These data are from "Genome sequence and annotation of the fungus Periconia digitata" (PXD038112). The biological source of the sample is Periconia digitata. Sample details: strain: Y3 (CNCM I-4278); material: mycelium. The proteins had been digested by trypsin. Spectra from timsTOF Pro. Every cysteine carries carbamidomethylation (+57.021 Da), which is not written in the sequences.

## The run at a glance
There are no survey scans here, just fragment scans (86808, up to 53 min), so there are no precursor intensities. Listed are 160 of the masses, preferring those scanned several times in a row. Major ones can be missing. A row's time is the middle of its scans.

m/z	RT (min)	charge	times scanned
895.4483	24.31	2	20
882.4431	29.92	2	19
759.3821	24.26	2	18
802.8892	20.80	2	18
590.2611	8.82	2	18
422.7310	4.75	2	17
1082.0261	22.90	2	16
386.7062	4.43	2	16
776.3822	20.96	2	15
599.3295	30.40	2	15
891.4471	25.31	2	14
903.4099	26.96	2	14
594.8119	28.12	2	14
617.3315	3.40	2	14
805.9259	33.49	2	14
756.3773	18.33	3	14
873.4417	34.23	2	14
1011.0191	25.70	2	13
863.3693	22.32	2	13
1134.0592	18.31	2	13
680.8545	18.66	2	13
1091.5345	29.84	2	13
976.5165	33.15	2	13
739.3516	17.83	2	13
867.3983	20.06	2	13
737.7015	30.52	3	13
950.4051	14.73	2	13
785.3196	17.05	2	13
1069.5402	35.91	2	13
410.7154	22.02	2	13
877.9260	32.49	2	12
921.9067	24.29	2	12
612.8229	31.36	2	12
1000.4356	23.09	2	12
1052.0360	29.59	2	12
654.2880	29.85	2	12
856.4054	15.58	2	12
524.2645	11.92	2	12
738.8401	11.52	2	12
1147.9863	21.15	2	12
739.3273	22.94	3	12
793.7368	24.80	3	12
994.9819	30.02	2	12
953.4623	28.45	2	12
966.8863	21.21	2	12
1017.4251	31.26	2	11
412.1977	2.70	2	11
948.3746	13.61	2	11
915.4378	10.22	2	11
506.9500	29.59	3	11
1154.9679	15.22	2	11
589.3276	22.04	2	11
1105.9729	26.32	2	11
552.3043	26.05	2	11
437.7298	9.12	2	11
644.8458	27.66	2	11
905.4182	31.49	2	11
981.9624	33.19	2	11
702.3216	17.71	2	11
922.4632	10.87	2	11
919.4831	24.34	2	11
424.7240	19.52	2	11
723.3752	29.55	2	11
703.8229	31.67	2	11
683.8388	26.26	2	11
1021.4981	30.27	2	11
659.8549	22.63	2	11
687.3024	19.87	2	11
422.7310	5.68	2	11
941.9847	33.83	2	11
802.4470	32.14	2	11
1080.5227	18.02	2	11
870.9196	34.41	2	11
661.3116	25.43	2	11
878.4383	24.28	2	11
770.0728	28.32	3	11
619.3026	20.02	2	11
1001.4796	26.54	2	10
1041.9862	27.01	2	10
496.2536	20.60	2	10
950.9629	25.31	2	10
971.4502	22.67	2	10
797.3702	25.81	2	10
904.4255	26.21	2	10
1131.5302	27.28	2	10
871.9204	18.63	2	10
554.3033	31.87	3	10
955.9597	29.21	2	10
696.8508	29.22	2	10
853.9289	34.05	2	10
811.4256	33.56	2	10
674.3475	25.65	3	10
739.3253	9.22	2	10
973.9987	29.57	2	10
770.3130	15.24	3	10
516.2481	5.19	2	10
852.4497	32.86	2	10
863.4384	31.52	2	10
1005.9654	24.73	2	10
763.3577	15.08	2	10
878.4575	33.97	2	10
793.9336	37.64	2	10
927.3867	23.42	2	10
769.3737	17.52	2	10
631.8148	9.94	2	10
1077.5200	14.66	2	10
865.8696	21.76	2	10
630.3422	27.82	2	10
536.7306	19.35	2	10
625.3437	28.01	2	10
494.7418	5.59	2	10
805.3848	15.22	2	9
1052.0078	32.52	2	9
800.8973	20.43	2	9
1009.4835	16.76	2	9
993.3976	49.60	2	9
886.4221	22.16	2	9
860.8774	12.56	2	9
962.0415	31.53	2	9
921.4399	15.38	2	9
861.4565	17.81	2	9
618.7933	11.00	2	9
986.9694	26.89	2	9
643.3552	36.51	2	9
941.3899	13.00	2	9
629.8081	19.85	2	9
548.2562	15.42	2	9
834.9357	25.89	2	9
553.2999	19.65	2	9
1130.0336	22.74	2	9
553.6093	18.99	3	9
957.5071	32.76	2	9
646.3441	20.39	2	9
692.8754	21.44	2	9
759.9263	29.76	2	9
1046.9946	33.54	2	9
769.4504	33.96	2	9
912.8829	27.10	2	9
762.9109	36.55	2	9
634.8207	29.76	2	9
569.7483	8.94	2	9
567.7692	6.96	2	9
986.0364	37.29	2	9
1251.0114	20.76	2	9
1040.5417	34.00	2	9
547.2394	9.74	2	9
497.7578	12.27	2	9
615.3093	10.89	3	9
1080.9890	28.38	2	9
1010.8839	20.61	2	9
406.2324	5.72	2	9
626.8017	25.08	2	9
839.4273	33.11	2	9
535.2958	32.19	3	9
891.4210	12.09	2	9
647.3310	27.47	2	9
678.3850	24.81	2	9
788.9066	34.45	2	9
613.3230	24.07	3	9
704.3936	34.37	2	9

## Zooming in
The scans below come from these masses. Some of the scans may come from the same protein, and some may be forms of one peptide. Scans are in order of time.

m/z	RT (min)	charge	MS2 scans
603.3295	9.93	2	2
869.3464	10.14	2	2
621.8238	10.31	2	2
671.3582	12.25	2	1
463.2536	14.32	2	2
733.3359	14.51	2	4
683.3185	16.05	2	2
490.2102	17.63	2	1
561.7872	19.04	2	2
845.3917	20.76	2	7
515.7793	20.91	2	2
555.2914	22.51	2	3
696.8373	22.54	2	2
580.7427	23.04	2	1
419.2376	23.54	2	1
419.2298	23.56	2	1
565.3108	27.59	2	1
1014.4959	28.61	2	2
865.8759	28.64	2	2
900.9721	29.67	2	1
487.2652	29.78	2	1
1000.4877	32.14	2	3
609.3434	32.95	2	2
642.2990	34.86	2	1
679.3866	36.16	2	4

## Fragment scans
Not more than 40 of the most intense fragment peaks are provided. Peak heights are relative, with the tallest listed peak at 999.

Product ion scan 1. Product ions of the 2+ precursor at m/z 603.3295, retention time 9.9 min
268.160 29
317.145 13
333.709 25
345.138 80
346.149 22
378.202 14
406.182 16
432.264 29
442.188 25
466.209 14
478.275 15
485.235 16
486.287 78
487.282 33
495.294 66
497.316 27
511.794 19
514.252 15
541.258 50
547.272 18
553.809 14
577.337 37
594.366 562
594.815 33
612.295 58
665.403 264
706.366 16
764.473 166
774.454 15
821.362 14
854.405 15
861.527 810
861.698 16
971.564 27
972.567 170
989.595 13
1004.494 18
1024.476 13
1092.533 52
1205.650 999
Ions assigned: [(1205.65, "precursor"), (861.53, "y8"), (594.37, "y5"), (665.40, "y6"), (764.47, "y7"), (345.14, "b3"), (495.29, "y9^2"), (612.30, "b6"), (541.26, "b5"), (577.34, "y5-NH3"), (594.82, "precursor-NH3^2"), (497.32, "y4"), (442.19, "b4"), (317.15, "a3")]
Possible sequences:
* TDQPVAPPKPR (very strong, 99%)

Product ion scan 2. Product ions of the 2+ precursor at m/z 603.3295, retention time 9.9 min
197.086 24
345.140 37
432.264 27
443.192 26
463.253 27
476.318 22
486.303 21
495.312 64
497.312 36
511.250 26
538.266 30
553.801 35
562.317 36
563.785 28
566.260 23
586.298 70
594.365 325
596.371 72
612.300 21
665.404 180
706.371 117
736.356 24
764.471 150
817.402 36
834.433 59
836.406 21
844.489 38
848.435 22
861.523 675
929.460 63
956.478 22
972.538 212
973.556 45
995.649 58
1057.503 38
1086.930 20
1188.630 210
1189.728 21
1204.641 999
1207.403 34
Same precursor as scan 1 and at about the same time. Shared peaks include that scan's b3, b6, y4, y5, y6, y7 and y8.
Ions assigned: [(861.52, "y8"), (594.37, "y5"), (972.54, "y9-NH3"), (665.40, "y6"), (764.47, "y7"), (844.49, "y8-NH3"), (345.14, "b3"), (497.31, "y4"), (612.30, "b6")]
Possible sequences:
* TDQPVAPPKPR (very strong, 99%)

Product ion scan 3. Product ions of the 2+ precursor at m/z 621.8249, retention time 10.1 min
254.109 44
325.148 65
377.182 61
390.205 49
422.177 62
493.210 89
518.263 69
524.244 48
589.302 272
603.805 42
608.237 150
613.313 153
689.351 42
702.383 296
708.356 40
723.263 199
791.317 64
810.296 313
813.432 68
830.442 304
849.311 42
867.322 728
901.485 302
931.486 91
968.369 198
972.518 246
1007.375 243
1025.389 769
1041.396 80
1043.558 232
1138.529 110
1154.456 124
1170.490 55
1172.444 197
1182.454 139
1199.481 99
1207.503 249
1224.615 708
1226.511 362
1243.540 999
Ions assigned: [(830.44, "y7"), (901.49, "y8"), (702.38, "y6"), (589.30, "y5"), (972.52, "y9"), (1043.56, "y10"), (613.31, "precursor-NH3^2"), (518.26, "y4"), (813.43, "y7-NH3"), (325.15, "b4-NH3"), (390.21, "y3"), (524.24, "b6-NH3"), (254.11, "b3-NH3"), (708.36, "b8-NH3")]
Possible sequences:
* QAAAAQLAQSQR (very strong, 99%)

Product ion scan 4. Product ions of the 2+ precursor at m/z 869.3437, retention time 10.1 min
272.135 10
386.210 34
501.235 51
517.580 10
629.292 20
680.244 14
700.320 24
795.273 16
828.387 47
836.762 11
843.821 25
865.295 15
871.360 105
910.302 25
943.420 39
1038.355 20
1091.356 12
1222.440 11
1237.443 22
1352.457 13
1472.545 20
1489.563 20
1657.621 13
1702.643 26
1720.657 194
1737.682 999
Ions assigned: [(1737.68, "precursor"), (501.24, "y4"), (828.39, "y7"), (943.42, "y8"), (386.21, "y3"), (910.30, "b8"), (700.32, "y6"), (1237.44, "b11"), (1472.55, "y13-NH3"), (629.29, "y5"), (1038.36, "b9"), (1489.56, "y13"), (795.27, "b7"), (680.24, "b6"), (1352.46, "b12"), (272.14, "y2-NH3")]
Possible sequences:
* FTDSNDDDQAQDPNR (very strong, 99%)

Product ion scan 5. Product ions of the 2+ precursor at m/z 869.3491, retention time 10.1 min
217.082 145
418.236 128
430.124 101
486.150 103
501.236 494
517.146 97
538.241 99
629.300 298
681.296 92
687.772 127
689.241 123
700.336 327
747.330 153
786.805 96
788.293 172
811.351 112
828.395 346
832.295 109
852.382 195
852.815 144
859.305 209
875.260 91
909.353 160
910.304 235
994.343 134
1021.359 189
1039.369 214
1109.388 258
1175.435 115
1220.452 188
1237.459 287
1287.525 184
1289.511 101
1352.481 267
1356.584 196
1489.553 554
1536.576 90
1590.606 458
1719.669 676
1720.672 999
Same precursor as scan 4 and at about the same time. Recurring here: scan 4's b8, b11, b12, y4, y5, y6, y7 and y13.
Ions assigned: [(1489.55, "y13"), (501.24, "y4"), (1590.61, "y14"), (828.40, "y7"), (700.34, "y6"), (629.30, "y5"), (1237.46, "b11"), (1352.48, "b12"), (1109.39, "b10"), (910.30, "b8"), (1220.45, "b11-NH3"), (1287.53, "y11"), (217.08, "int TD"), (687.77, "y12^2"), (786.81, "y14-H2O^2")]
Possible sequences:
* FTDSNDDDQAQDPNR (very strong, 99%)

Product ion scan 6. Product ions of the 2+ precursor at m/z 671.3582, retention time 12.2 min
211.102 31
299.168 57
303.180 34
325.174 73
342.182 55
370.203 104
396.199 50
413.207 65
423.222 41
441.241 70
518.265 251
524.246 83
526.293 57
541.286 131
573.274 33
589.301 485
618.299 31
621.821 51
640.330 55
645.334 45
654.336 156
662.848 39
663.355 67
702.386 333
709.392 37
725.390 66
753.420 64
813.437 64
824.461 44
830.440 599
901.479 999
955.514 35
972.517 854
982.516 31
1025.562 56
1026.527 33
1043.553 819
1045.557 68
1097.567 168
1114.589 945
Relative to scan 3, the neutral mass is about 99.07 Da heavier. Shared peaks include scan 3's y4, y5, y6, y7, y8, y9 and y10.
Ions assigned: [(901.48, "y8"), (1114.59, "y11"), (972.52, "y9"), (1043.55, "y10"), (830.44, "y7"), (589.30, "y5"), (702.39, "y6"), (518.27, "y4"), (1097.57, "y11-NH3"), (370.20, "b4"), (441.24, "b5"), (753.42, "b8"), (299.17, "b3"), (640.33, "b7"), (621.82, "y12^2"), (824.46, "b9"), (662.85, "precursor-NH3^2"), (303.18, "y2"), (1026.53, "y10-NH3")]
Possible sequences:
* VQAAAAQLAQSQR (very strong, 99%)

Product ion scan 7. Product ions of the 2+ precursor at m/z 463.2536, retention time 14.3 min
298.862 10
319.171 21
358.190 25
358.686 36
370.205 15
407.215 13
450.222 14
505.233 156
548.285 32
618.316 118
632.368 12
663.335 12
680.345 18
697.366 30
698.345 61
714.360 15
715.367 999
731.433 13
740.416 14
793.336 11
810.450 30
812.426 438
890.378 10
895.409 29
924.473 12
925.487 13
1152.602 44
Ions assigned: [(715.37, "y7"), (812.43, "y8"), (505.23, "y5"), (618.32, "y6"), (698.35, "y7-NH3"), (697.37, "y7-H2O"), (358.19, "y7^2"), (319.17, "y3")]
Possible sequences:
* LPPIGEGSR (very strong, 99%)

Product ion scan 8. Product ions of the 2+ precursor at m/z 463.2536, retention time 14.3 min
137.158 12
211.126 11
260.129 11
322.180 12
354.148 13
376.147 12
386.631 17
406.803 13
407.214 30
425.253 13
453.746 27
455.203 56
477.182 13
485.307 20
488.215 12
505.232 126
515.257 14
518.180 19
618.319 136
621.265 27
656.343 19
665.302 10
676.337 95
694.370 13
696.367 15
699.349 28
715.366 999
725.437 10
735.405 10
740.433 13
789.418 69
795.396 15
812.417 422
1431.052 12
The same precursor as scan 7 and at about the same time. The peaks in common include scan 7's y5, y6, y7 and y8.
Ions assigned: [(715.37, "y7"), (812.42, "y8"), (618.32, "y6"), (505.23, "y5"), (795.40, "y8-NH3"), (488.22, "y5-NH3")]
Possible sequences:
* LPPIGEGSR (very strong, 99%)

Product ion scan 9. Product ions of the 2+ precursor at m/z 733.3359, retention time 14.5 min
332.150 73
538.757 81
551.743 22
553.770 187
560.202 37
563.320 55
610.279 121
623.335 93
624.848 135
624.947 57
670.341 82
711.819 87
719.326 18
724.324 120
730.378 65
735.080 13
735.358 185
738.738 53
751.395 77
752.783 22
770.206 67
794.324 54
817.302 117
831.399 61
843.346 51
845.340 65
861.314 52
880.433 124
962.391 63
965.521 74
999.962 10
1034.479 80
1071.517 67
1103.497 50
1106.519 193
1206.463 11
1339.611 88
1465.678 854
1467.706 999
Ions assigned: [(1465.68, "precursor"), (1106.52, "y10"), (553.77, "y10^2"), (880.43, "y8"), (724.32, "precursor-H2O^2"), (623.34, "y5"), (751.40, "y7"), (843.35, "b10")]
Possible sequences:
* GASSGPEEGAYIAEK (strong, 90%)

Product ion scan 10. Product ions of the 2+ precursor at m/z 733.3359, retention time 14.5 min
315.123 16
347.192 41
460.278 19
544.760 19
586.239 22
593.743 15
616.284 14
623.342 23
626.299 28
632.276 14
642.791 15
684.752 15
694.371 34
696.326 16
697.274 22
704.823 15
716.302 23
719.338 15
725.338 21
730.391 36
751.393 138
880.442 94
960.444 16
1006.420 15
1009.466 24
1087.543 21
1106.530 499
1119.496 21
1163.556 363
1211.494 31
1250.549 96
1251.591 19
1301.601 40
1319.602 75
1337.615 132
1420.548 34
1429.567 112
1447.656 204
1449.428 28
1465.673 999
The same precursor as scan 9 and at about the same time. Shared peaks include that scan's y5, y7, y8 and y10.
Ions assigned: [(1465.67, "precursor"), (1106.53, "y10"), (1163.56, "y11"), (751.39, "y7"), (1337.62, "y13"), (880.44, "y8"), (1319.60, "y13-H2O"), (347.19, "y3"), (694.37, "y6"), (1009.47, "y9"), (623.34, "y5"), (586.24, "b7"), (697.27, "b8-H2O"), (1119.50, "b12"), (460.28, "y4"), (544.76, "y10-H2O^2"), (696.33, "y14-NH3^2"), (1006.42, "b11"), (704.82, "y14^2")]
Possible sequences:
* GASSGPEEGAYIAEK (very strong, 99%)

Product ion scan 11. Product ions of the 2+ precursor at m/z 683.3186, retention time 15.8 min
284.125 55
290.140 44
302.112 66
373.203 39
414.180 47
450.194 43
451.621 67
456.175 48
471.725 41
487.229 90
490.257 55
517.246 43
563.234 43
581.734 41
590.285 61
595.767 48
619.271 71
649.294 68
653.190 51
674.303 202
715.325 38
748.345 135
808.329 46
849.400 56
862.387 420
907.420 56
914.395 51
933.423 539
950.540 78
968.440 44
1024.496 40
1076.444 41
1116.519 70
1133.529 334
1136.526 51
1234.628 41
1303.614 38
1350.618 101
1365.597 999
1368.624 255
Ions assigned: [(933.42, "y8"), (862.39, "y7"), (1133.53, "y10"), (748.35, "y6"), (1116.52, "y10-NH3"), (302.11, "b3-H2O"), (490.26, "y4")]
Possible sequences:
* MTSLANEETVDR (strong, 90%)

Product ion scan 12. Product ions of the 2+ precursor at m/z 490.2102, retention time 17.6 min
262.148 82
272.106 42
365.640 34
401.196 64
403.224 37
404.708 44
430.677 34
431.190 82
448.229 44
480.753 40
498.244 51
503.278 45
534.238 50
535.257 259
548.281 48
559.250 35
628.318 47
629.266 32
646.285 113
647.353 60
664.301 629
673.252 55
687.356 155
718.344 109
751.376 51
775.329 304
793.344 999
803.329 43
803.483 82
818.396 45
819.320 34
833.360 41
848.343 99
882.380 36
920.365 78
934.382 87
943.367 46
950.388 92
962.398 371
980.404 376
Ions assigned: [(793.34, "y6"), (664.30, "y5"), (775.33, "y6-H2O"), (535.26, "y4"), (646.29, "y5-H2O"), (262.15, "y2"), (448.23, "y3")]
Possible sequences:
* WEESWSR (strong, 95%)

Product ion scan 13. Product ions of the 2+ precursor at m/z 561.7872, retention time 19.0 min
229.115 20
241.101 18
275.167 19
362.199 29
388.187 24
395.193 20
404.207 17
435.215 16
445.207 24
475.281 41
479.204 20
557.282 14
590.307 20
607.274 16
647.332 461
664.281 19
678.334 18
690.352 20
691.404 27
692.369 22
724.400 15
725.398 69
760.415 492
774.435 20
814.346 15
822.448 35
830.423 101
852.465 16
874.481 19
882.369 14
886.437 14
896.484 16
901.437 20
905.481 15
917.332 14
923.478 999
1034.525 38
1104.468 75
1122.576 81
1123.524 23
Ions assigned: [(923.48, "y9"), (760.42, "y8"), (647.33, "y7"), (475.28, "y5"), (1034.53, "y10-NH3"), (362.20, "y4"), (590.31, "y6"), (229.12, "int DI"), (901.44, "b9-H2O"), (275.17, "y3"), (905.48, "y9-H2O")]
Possible sequences:
* AQYLGDISAGK (very strong, 99%)

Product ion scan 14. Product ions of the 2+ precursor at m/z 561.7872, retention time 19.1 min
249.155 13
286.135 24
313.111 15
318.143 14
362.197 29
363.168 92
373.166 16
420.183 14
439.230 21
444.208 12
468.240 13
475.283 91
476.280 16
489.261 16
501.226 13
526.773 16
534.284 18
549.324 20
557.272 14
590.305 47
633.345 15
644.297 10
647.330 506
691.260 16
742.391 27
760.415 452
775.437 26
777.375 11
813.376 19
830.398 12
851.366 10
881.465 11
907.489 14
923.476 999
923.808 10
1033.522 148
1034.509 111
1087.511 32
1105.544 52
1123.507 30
Same precursor as scan 13 and at about the same time. Recurring here: that scan's y4, y5, y6, y7, y8 and y9.
Ions assigned: [(923.48, "y9"), (647.33, "y7"), (760.42, "y8"), (1033.52, "y10-H2O"), (1034.51, "y10-NH3"), (363.17, "b3"), (475.28, "y5"), (590.31, "y6"), (362.20, "y4"), (742.39, "y8-H2O"), (286.14, "int LGD"), (373.17, "int GDIS"), (830.40, "b8-H2O")]
Possible sequences:
* AQYLGDISAGK (very strong, 99%)

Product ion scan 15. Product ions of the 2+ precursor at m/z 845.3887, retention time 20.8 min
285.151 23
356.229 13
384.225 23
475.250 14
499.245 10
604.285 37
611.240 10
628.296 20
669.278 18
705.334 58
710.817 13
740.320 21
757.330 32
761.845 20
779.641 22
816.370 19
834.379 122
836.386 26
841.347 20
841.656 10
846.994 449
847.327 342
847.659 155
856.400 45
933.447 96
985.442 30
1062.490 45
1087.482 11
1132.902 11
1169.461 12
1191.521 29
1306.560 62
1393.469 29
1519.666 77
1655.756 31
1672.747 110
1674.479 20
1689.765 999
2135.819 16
Ions assigned: [(1689.77, "precursor"), (834.38, "y7"), (856.40, "b8"), (1062.49, "y9"), (985.44, "b9-H2O"), (1191.52, "b11"), (836.39, "precursor-H2O^2"), (628.30, "b6"), (816.37, "y7-H2O")]
Possible sequences:
* GNEAKQDIM[Oxidation]STTNHK (weak, 60%)

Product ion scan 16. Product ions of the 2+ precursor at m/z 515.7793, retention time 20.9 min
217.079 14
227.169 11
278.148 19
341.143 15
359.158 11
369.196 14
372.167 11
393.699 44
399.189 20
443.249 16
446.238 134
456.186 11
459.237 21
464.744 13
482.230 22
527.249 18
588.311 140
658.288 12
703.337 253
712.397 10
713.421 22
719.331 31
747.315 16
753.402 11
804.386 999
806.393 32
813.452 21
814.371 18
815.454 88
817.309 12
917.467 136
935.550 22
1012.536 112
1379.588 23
Ions assigned: [(804.39, "y8"), (703.34, "y7"), (588.31, "y6"), (917.47, "y9"), (446.24, "y4"), (459.24, "y9^2"), (278.15, "y2"), (443.25, "b4"), (217.08, "int TD"), (753.40, "b8")]
Possible sequences:
* LLTDAAPAMK (very strong, 99%)

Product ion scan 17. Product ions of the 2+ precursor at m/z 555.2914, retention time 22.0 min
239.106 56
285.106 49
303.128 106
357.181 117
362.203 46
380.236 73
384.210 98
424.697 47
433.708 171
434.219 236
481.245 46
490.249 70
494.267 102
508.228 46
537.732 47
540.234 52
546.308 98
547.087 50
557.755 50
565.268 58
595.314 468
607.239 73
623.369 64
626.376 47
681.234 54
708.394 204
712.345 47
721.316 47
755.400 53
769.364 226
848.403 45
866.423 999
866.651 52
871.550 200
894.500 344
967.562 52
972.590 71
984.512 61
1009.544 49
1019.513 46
Ions assigned: [(595.31, "y5"), (894.50, "y8"), (708.39, "y6"), (303.13, "b3"), (494.27, "y4")]
Possible sequences:
* TNSVLTLQPH (very strong, 99%)

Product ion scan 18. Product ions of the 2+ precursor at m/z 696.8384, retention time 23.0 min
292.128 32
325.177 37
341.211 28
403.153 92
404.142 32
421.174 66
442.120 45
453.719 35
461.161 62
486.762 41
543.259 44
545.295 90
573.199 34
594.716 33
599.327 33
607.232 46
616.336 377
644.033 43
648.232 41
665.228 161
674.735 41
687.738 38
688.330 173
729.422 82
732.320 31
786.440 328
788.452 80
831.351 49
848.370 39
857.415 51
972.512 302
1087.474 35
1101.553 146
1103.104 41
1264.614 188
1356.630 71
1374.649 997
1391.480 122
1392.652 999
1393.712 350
Ions assigned: [(616.34, "y5"), (786.44, "y7"), (972.51, "y9"), (1264.61, "y11"), (688.33, "precursor-NH3^2"), (1101.55, "y10"), (545.30, "y4"), (729.42, "y6"), (421.17, "b3"), (461.16, "b4-NH3"), (831.35, "b8-NH3"), (607.23, "b5"), (486.76, "y9^2"), (848.37, "b8"), (1087.47, "b10-H2O"), (292.13, "b2"), (404.14, "b3-NH3")]
Possible sequences:
* QYEGEGLAQELR (very strong, 99%)

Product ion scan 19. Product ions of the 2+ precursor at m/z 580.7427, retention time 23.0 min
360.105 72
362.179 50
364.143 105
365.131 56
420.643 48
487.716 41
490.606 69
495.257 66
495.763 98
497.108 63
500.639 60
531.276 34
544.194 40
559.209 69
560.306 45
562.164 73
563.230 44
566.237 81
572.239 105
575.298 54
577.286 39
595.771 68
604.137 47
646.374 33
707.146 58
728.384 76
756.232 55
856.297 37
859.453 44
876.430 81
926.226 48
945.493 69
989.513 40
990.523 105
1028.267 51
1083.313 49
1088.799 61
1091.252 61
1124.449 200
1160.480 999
Ions assigned: no ion series assigned
Possible sequences: unknown

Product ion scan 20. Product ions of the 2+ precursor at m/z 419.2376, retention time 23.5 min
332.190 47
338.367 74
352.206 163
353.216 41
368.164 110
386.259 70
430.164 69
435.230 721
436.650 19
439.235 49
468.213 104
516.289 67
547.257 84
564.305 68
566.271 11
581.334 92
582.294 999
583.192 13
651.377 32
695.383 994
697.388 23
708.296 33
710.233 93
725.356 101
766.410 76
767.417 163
Ions assigned: [(582.29, "y4"), (695.38, "y5"), (435.23, "y3"), (766.41, "y6")]
Possible sequences:
* AALFPYR (strong, 90%)

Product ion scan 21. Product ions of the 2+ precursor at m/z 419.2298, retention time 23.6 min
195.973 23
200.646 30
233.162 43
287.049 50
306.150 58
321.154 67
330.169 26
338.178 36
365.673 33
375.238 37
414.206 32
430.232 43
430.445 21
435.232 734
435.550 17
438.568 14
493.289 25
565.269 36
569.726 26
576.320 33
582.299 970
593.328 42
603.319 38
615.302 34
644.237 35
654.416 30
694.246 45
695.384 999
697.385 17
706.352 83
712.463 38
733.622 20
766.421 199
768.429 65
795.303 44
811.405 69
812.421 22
Same precursor as scan 20 and at about the same time. The peaks in common include scan 20's y3, y4, y5 and y6.
Ions assigned: [(695.38, "y5"), (582.30, "y4"), (435.23, "y3"), (766.42, "y6"), (321.15, "y2-NH3"), (338.18, "y2"), (565.27, "y4-NH3")]
Possible sequences:
* AALFPYR (very strong, 99%)

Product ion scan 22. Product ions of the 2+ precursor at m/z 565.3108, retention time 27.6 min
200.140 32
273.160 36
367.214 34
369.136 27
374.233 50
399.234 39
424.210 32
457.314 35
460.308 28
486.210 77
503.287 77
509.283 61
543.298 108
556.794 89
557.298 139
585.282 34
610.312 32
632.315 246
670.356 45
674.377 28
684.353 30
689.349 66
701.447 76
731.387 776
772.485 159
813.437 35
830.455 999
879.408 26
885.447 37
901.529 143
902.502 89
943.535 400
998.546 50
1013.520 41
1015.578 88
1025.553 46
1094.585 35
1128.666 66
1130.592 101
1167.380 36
Ions assigned: [(830.46, "y7"), (731.39, "y6"), (943.54, "y8"), (632.32, "y5"), (556.79, "precursor-NH3^2"), (486.21, "int VEEQ"), (503.29, "y4"), (374.23, "y3"), (399.23, "b3"), (813.44, "y7-NH3")]
Possible sequences:
* WLVVEEQVK (very strong, 99%)
Probable second peptide in the scan: LNEAIQILSK/2 at m/z 564.83, with y4 460.31, y6 701.45, y7 772.49, y8 901.53

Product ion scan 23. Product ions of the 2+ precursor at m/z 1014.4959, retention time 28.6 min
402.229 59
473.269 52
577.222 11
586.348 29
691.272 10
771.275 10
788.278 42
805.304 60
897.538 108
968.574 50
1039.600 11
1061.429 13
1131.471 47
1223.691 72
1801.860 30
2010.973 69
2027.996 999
Ions assigned: [(2028.00, "precursor"), (897.54, "y9"), (1223.69, "y13"), (805.30, "b7"), (402.23, "y4"), (473.27, "y5"), (968.57, "y10"), (1131.47, "b11"), (788.28, "b7-NH3"), (586.35, "y6"), (577.22, "b5"), (1039.60, "y11"), (691.27, "b6")]
Possible sequences:
* GFQDENNPSAAPTLLAPSAK (strong, 90%)

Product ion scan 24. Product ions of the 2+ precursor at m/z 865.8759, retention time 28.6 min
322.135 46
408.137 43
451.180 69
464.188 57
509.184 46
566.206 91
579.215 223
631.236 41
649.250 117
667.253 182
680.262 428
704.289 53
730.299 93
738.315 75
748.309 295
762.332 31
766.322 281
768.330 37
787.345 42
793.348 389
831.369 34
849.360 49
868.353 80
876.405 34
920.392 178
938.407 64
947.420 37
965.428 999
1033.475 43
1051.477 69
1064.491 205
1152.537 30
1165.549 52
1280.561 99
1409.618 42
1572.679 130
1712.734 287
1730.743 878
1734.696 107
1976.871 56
Ions assigned: [(965.43, "y8"), (1730.74, "precursor"), (680.26, "y5"), (793.35, "y6"), (748.31, "b7-H2O"), (766.32, "b7"), (579.22, "y4"), (1064.49, "y9"), (667.25, "b6"), (920.39, "b9-H2O"), (1572.68, "y13"), (649.25, "b6-H2O"), (1280.56, "y11"), (566.21, "b5"), (451.18, "b4"), (1051.48, "b10"), (938.41, "b9"), (464.19, "y3"), (1165.55, "y10"), (849.36, "b8-H2O"), (509.18, "int YEDT"), (322.14, "b3"), (408.14, "int YED"), (1033.48, "b10-H2O"), (1409.62, "y12"), (947.42, "y8-H2O"), (1152.54, "b11")]
Possible sequences:
* SAYEDTVTALTDECR (very strong, 99%)

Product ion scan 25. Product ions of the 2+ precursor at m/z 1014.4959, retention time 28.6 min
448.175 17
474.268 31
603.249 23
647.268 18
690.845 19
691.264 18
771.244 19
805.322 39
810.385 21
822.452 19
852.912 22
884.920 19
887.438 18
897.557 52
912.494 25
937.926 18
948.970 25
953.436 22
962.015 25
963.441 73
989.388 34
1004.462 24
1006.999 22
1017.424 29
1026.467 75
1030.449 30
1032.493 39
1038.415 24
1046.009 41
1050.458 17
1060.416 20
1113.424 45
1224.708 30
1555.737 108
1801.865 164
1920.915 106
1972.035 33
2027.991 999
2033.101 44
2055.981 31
Same precursor as scan 23 and at about the same time. The peaks in common include scan 23's b6, b7 and y9.
Ions assigned: [(2027.99, "precursor"), (1555.74, "b15"), (897.56, "y9"), (805.32, "b7"), (989.39, "b9"), (1060.42, "b10"), (691.26, "b6"), (448.18, "b4")]
Possible sequences:
* GFQDENNPSAAPTLLAPSAK (weak, 60%)

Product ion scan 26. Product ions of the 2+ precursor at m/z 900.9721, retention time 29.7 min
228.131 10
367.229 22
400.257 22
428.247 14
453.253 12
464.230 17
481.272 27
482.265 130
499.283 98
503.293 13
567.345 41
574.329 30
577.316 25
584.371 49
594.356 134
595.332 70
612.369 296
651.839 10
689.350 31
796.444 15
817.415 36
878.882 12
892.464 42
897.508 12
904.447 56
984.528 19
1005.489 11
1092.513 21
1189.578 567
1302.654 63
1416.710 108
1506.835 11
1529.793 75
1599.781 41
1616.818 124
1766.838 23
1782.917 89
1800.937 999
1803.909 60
Ions assigned: [(1800.94, "precursor"), (1189.58, "y11"), (612.37, "b6"), (594.36, "b6-H2O"), (482.27, "b5-NH3"), (1616.82, "y15"), (1416.71, "y13"), (499.28, "b5"), (1529.79, "y14"), (1302.65, "y12"), (904.45, "y8"), (584.37, "a6"), (892.46, "precursor-NH3^2"), (1599.78, "y15-NH3"), (817.42, "y7"), (689.35, "y6"), (574.33, "y5"), (481.27, "b5-H2O"), (367.23, "b4-H2O"), (1092.51, "y10"), (984.53, "b10"), (796.44, "b8"), (428.25, "int ISLN"), (503.29, "y4"), (897.51, "b9"), (1005.49, "y9"), (651.84, "y12^2")]
Possible sequences:
* AISLNLPSTSQDAQISR (very strong, 99%)

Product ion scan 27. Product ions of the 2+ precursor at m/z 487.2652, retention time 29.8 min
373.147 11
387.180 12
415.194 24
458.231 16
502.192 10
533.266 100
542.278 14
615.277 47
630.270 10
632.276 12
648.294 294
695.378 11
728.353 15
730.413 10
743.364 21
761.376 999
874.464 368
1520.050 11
Ions assigned: [(761.38, "y6"), (874.46, "y7"), (648.29, "y5"), (533.27, "y4"), (743.36, "y6-H2O"), (502.19, "int DWAE")]
Possible sequences:
* VLLDWAEK (very strong, 99%)

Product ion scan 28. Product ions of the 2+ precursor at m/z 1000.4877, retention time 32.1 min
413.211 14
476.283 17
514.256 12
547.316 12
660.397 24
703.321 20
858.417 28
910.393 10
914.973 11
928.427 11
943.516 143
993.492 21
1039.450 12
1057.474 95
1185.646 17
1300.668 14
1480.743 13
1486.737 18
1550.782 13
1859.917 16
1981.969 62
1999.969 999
Ions assigned: [(943.52, "y9"), (1057.47, "b10"), (858.42, "y16^2"), (660.40, "y6"), (1486.74, "y14"), (476.28, "y4"), (1185.65, "y11"), (1300.67, "y12"), (413.21, "b4"), (1039.45, "b10-H2O"), (547.32, "y5"), (514.26, "b5"), (928.43, "b9"), (914.97, "y17^2")]
Possible sequences:
* NGLQTGEDLEPGELASITR (very strong, 99%)

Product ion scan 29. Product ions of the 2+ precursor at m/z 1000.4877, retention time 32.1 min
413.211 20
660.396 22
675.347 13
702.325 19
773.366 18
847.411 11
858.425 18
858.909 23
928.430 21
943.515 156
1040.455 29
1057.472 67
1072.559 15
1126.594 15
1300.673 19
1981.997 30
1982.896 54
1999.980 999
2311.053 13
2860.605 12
The same precursor as scan 28 and at about the same time. The peaks in common include scan 28's b4, b9, b10, y6, y9, y12 and y16^2.
Ions assigned: [(1999.98, "precursor"), (943.52, "y9"), (1057.47, "b10"), (1040.46, "b10-NH3"), (660.40, "y6"), (928.43, "b9"), (413.21, "b4"), (1300.67, "y12"), (858.43, "y16^2"), (1072.56, "y10")]
Possible sequences:
* NGLQTGEDLEPGELASITR (strong, 90%)

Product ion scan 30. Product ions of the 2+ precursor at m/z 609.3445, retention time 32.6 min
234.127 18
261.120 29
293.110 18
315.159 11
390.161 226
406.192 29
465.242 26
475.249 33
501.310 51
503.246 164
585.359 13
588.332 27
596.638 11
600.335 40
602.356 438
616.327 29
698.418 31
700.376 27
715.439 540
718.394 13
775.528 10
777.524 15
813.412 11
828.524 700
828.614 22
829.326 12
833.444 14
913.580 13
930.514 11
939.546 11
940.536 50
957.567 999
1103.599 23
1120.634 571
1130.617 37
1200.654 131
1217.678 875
Ions assigned: [(957.57, "y8"), (1217.68, "precursor"), (828.52, "y7"), (1120.63, "y9"), (715.44, "y6"), (602.36, "y5"), (390.16, "b3"), (503.25, "b4"), (501.31, "y4"), (940.54, "y8-NH3"), (600.34, "precursor-H2O^2"), (475.25, "a4"), (698.42, "y6-NH3"), (406.19, "int YEL"), (616.33, "b5"), (261.12, "b2"), (588.33, "a5"), (1103.60, "y9-NH3"), (293.11, "int YE"), (939.55, "y8-H2O"), (813.41, "b7-H2O")]
Possible sequences:
* PYELLTNVIR (very strong, 99%)

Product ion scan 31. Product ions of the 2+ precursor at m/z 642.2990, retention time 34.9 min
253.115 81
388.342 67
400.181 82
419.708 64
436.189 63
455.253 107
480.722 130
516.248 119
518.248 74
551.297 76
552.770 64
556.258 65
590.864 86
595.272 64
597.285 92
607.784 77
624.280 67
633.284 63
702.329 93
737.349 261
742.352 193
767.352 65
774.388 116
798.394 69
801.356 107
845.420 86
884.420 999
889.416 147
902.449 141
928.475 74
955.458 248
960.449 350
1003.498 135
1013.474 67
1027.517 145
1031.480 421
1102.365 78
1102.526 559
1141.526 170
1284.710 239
Ions assigned: [(884.42, "b9"), (1102.53, "b11"), (1031.48, "b10"), (737.35, "b8"), (955.46, "y8"), (1141.53, "y10"), (1003.50, "a10"), (516.25, "b10^2"), (400.18, "b5"), (253.12, "y2"), (624.28, "b7"), (1013.47, "b10-H2O")]
Possible sequences:
* AADAASHLFFAY (very strong, 99%)

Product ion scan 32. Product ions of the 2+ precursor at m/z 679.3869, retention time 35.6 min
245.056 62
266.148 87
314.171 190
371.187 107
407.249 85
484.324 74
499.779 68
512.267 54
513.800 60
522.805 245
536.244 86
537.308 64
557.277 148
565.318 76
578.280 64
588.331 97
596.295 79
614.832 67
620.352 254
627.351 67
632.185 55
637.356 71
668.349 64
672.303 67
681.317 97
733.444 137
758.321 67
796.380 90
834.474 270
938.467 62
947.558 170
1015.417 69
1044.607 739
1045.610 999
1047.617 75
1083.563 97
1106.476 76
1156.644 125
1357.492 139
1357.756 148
Ions assigned: [(1044.61, "y9"), (834.47, "y7"), (620.35, "y5"), (522.81, "y9^2"), (314.17, "b3"), (947.56, "y8"), (1156.64, "y10-NH3"), (513.80, "y9-H2O^2")]
Possible sequences:
* LAEPLTLCSIIK (strong, 90%)

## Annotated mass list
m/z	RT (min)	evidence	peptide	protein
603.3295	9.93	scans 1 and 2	TDQPVAPPKPR	Meiotically up-regulated protein Msb1/Mug8 domain-containing protein (A0A9W4UC31)
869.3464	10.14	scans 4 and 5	FTDSNDDDQAQDPNR	t-SNARE coiled-coil homology domain-containing protein (A0A9W4U5K3)
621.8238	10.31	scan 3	QAAAAQLAQSQR	Meiotically up-regulated protein Msb1/Mug8 domain-containing protein (A0A9W4UC31)
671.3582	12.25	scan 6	VQAAAAQLAQSQR	Meiotically up-regulated protein Msb1/Mug8 domain-containing protein (A0A9W4UC31)
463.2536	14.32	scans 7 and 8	LPPIGEGSR	Meiotically up-regulated protein Msb1/Mug8 domain-containing protein (A0A9W4UC31)
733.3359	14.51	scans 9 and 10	GASSGPEEGAYIAEK	Meiotically up-regulated protein Msb1/Mug8 domain-containing protein (A0A9W4UC31)
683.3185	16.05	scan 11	MTSLANEETVDR	Meiotically up-regulated protein Msb1/Mug8 domain-containing protein (A0A9W4UC31)
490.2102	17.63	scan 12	WEESWSR	Meiotically up-regulated protein Msb1/Mug8 domain-containing protein (A0A9W4UC31)
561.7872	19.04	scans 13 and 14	AQYLGDISAGK	Meiotically up-regulated protein Msb1/Mug8 domain-containing protein (A0A9W4UC31)
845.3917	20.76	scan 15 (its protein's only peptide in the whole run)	GNEAKQDIM[Oxidation]STTNHK (uncertain)	Uncharacterized protein (A0A9W4UCY6), if the peptide is right (rests on one peptide)
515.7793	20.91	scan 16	LLTDAAPAMK	Meiotically up-regulated protein Msb1/Mug8 domain-containing protein (A0A9W4UC31)
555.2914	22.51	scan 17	TNSVLTLQPH	Meiotically up-regulated protein Msb1/Mug8 domain-containing protein (A0A9W4UC31)
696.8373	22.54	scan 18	QYEGEGLAQELR	Meiotically up-regulated protein Msb1/Mug8 domain-containing protein (A0A9W4UC31)
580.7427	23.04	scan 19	unknown	-
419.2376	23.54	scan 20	AALFPYR	t-SNARE coiled-coil homology domain-containing protein (A0A9W4U5K3)
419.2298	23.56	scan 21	AALFPYR	t-SNARE coiled-coil homology domain-containing protein (A0A9W4U5K3)
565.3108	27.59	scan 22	WLVVEEQVK	Meiotically up-regulated protein Msb1/Mug8 domain-containing protein (A0A9W4UC31)
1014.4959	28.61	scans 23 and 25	GFQDENNPSAAPTLLAPSAK	Meiotically up-regulated protein Msb1/Mug8 domain-containing protein (A0A9W4UC31)
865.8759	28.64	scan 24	SAYEDTVTALTDECR	Meiotically up-regulated protein Msb1/Mug8 domain-containing protein (A0A9W4UC31)
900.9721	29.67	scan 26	AISLNLPSTSQDAQISR	t-SNARE coiled-coil homology domain-containing protein (A0A9W4U5K3)
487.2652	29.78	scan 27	VLLDWAEK	COQ7
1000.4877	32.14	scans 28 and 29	NGLQTGEDLEPGELASITR	Meiotically up-regulated protein Msb1/Mug8 domain-containing protein (A0A9W4UC31)
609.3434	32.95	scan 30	PYELLTNVIR	COQ7
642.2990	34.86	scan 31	AADAASHLFFAY	Meiotically up-regulated protein Msb1/Mug8 domain-containing protein (A0A9W4UC31)
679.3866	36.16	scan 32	LAEPLTLCSIIK	Meiotically up-regulated protein Msb1/Mug8 domain-containing protein (A0A9W4UC31)

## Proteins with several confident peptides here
- Scans 1, 2, 3, 6, 7, 8, 9, 10, 11, 12, 13, 14, 16, 17, 18, 22, 23, 24, 28, 29, 31 and 32: 17 peptides of Meiotically up-regulated protein Msb1/Mug8 domain-containing protein (PDIGIT_LOCUS4572, A0A9W4UC31). These scans cover residues 22-39, 98-121, 223-234, 313-327, 412-440, 450-468, 480-491, 510-533, 582-594, 617-636 and 653-663 of its 1030 residues. Scan 25 may belong here too.
- Scans 4, 5, 20, 21 and 26: 3 peptides of t-SNARE coiled-coil homology domain-containing protein (PDIGIT_LOCUS1099, A0A9W4U5K3). These scans cover residues 26-42 and 126-147 of its 261 residues.
- Scans 27 and 30: 2 peptides of 5-demethoxyubiquinone hydroxylase, mitochondrial (COQ7, A0A9W4XRQ2). These scans cover residues 188-195 and 238-247 of its 260 residues.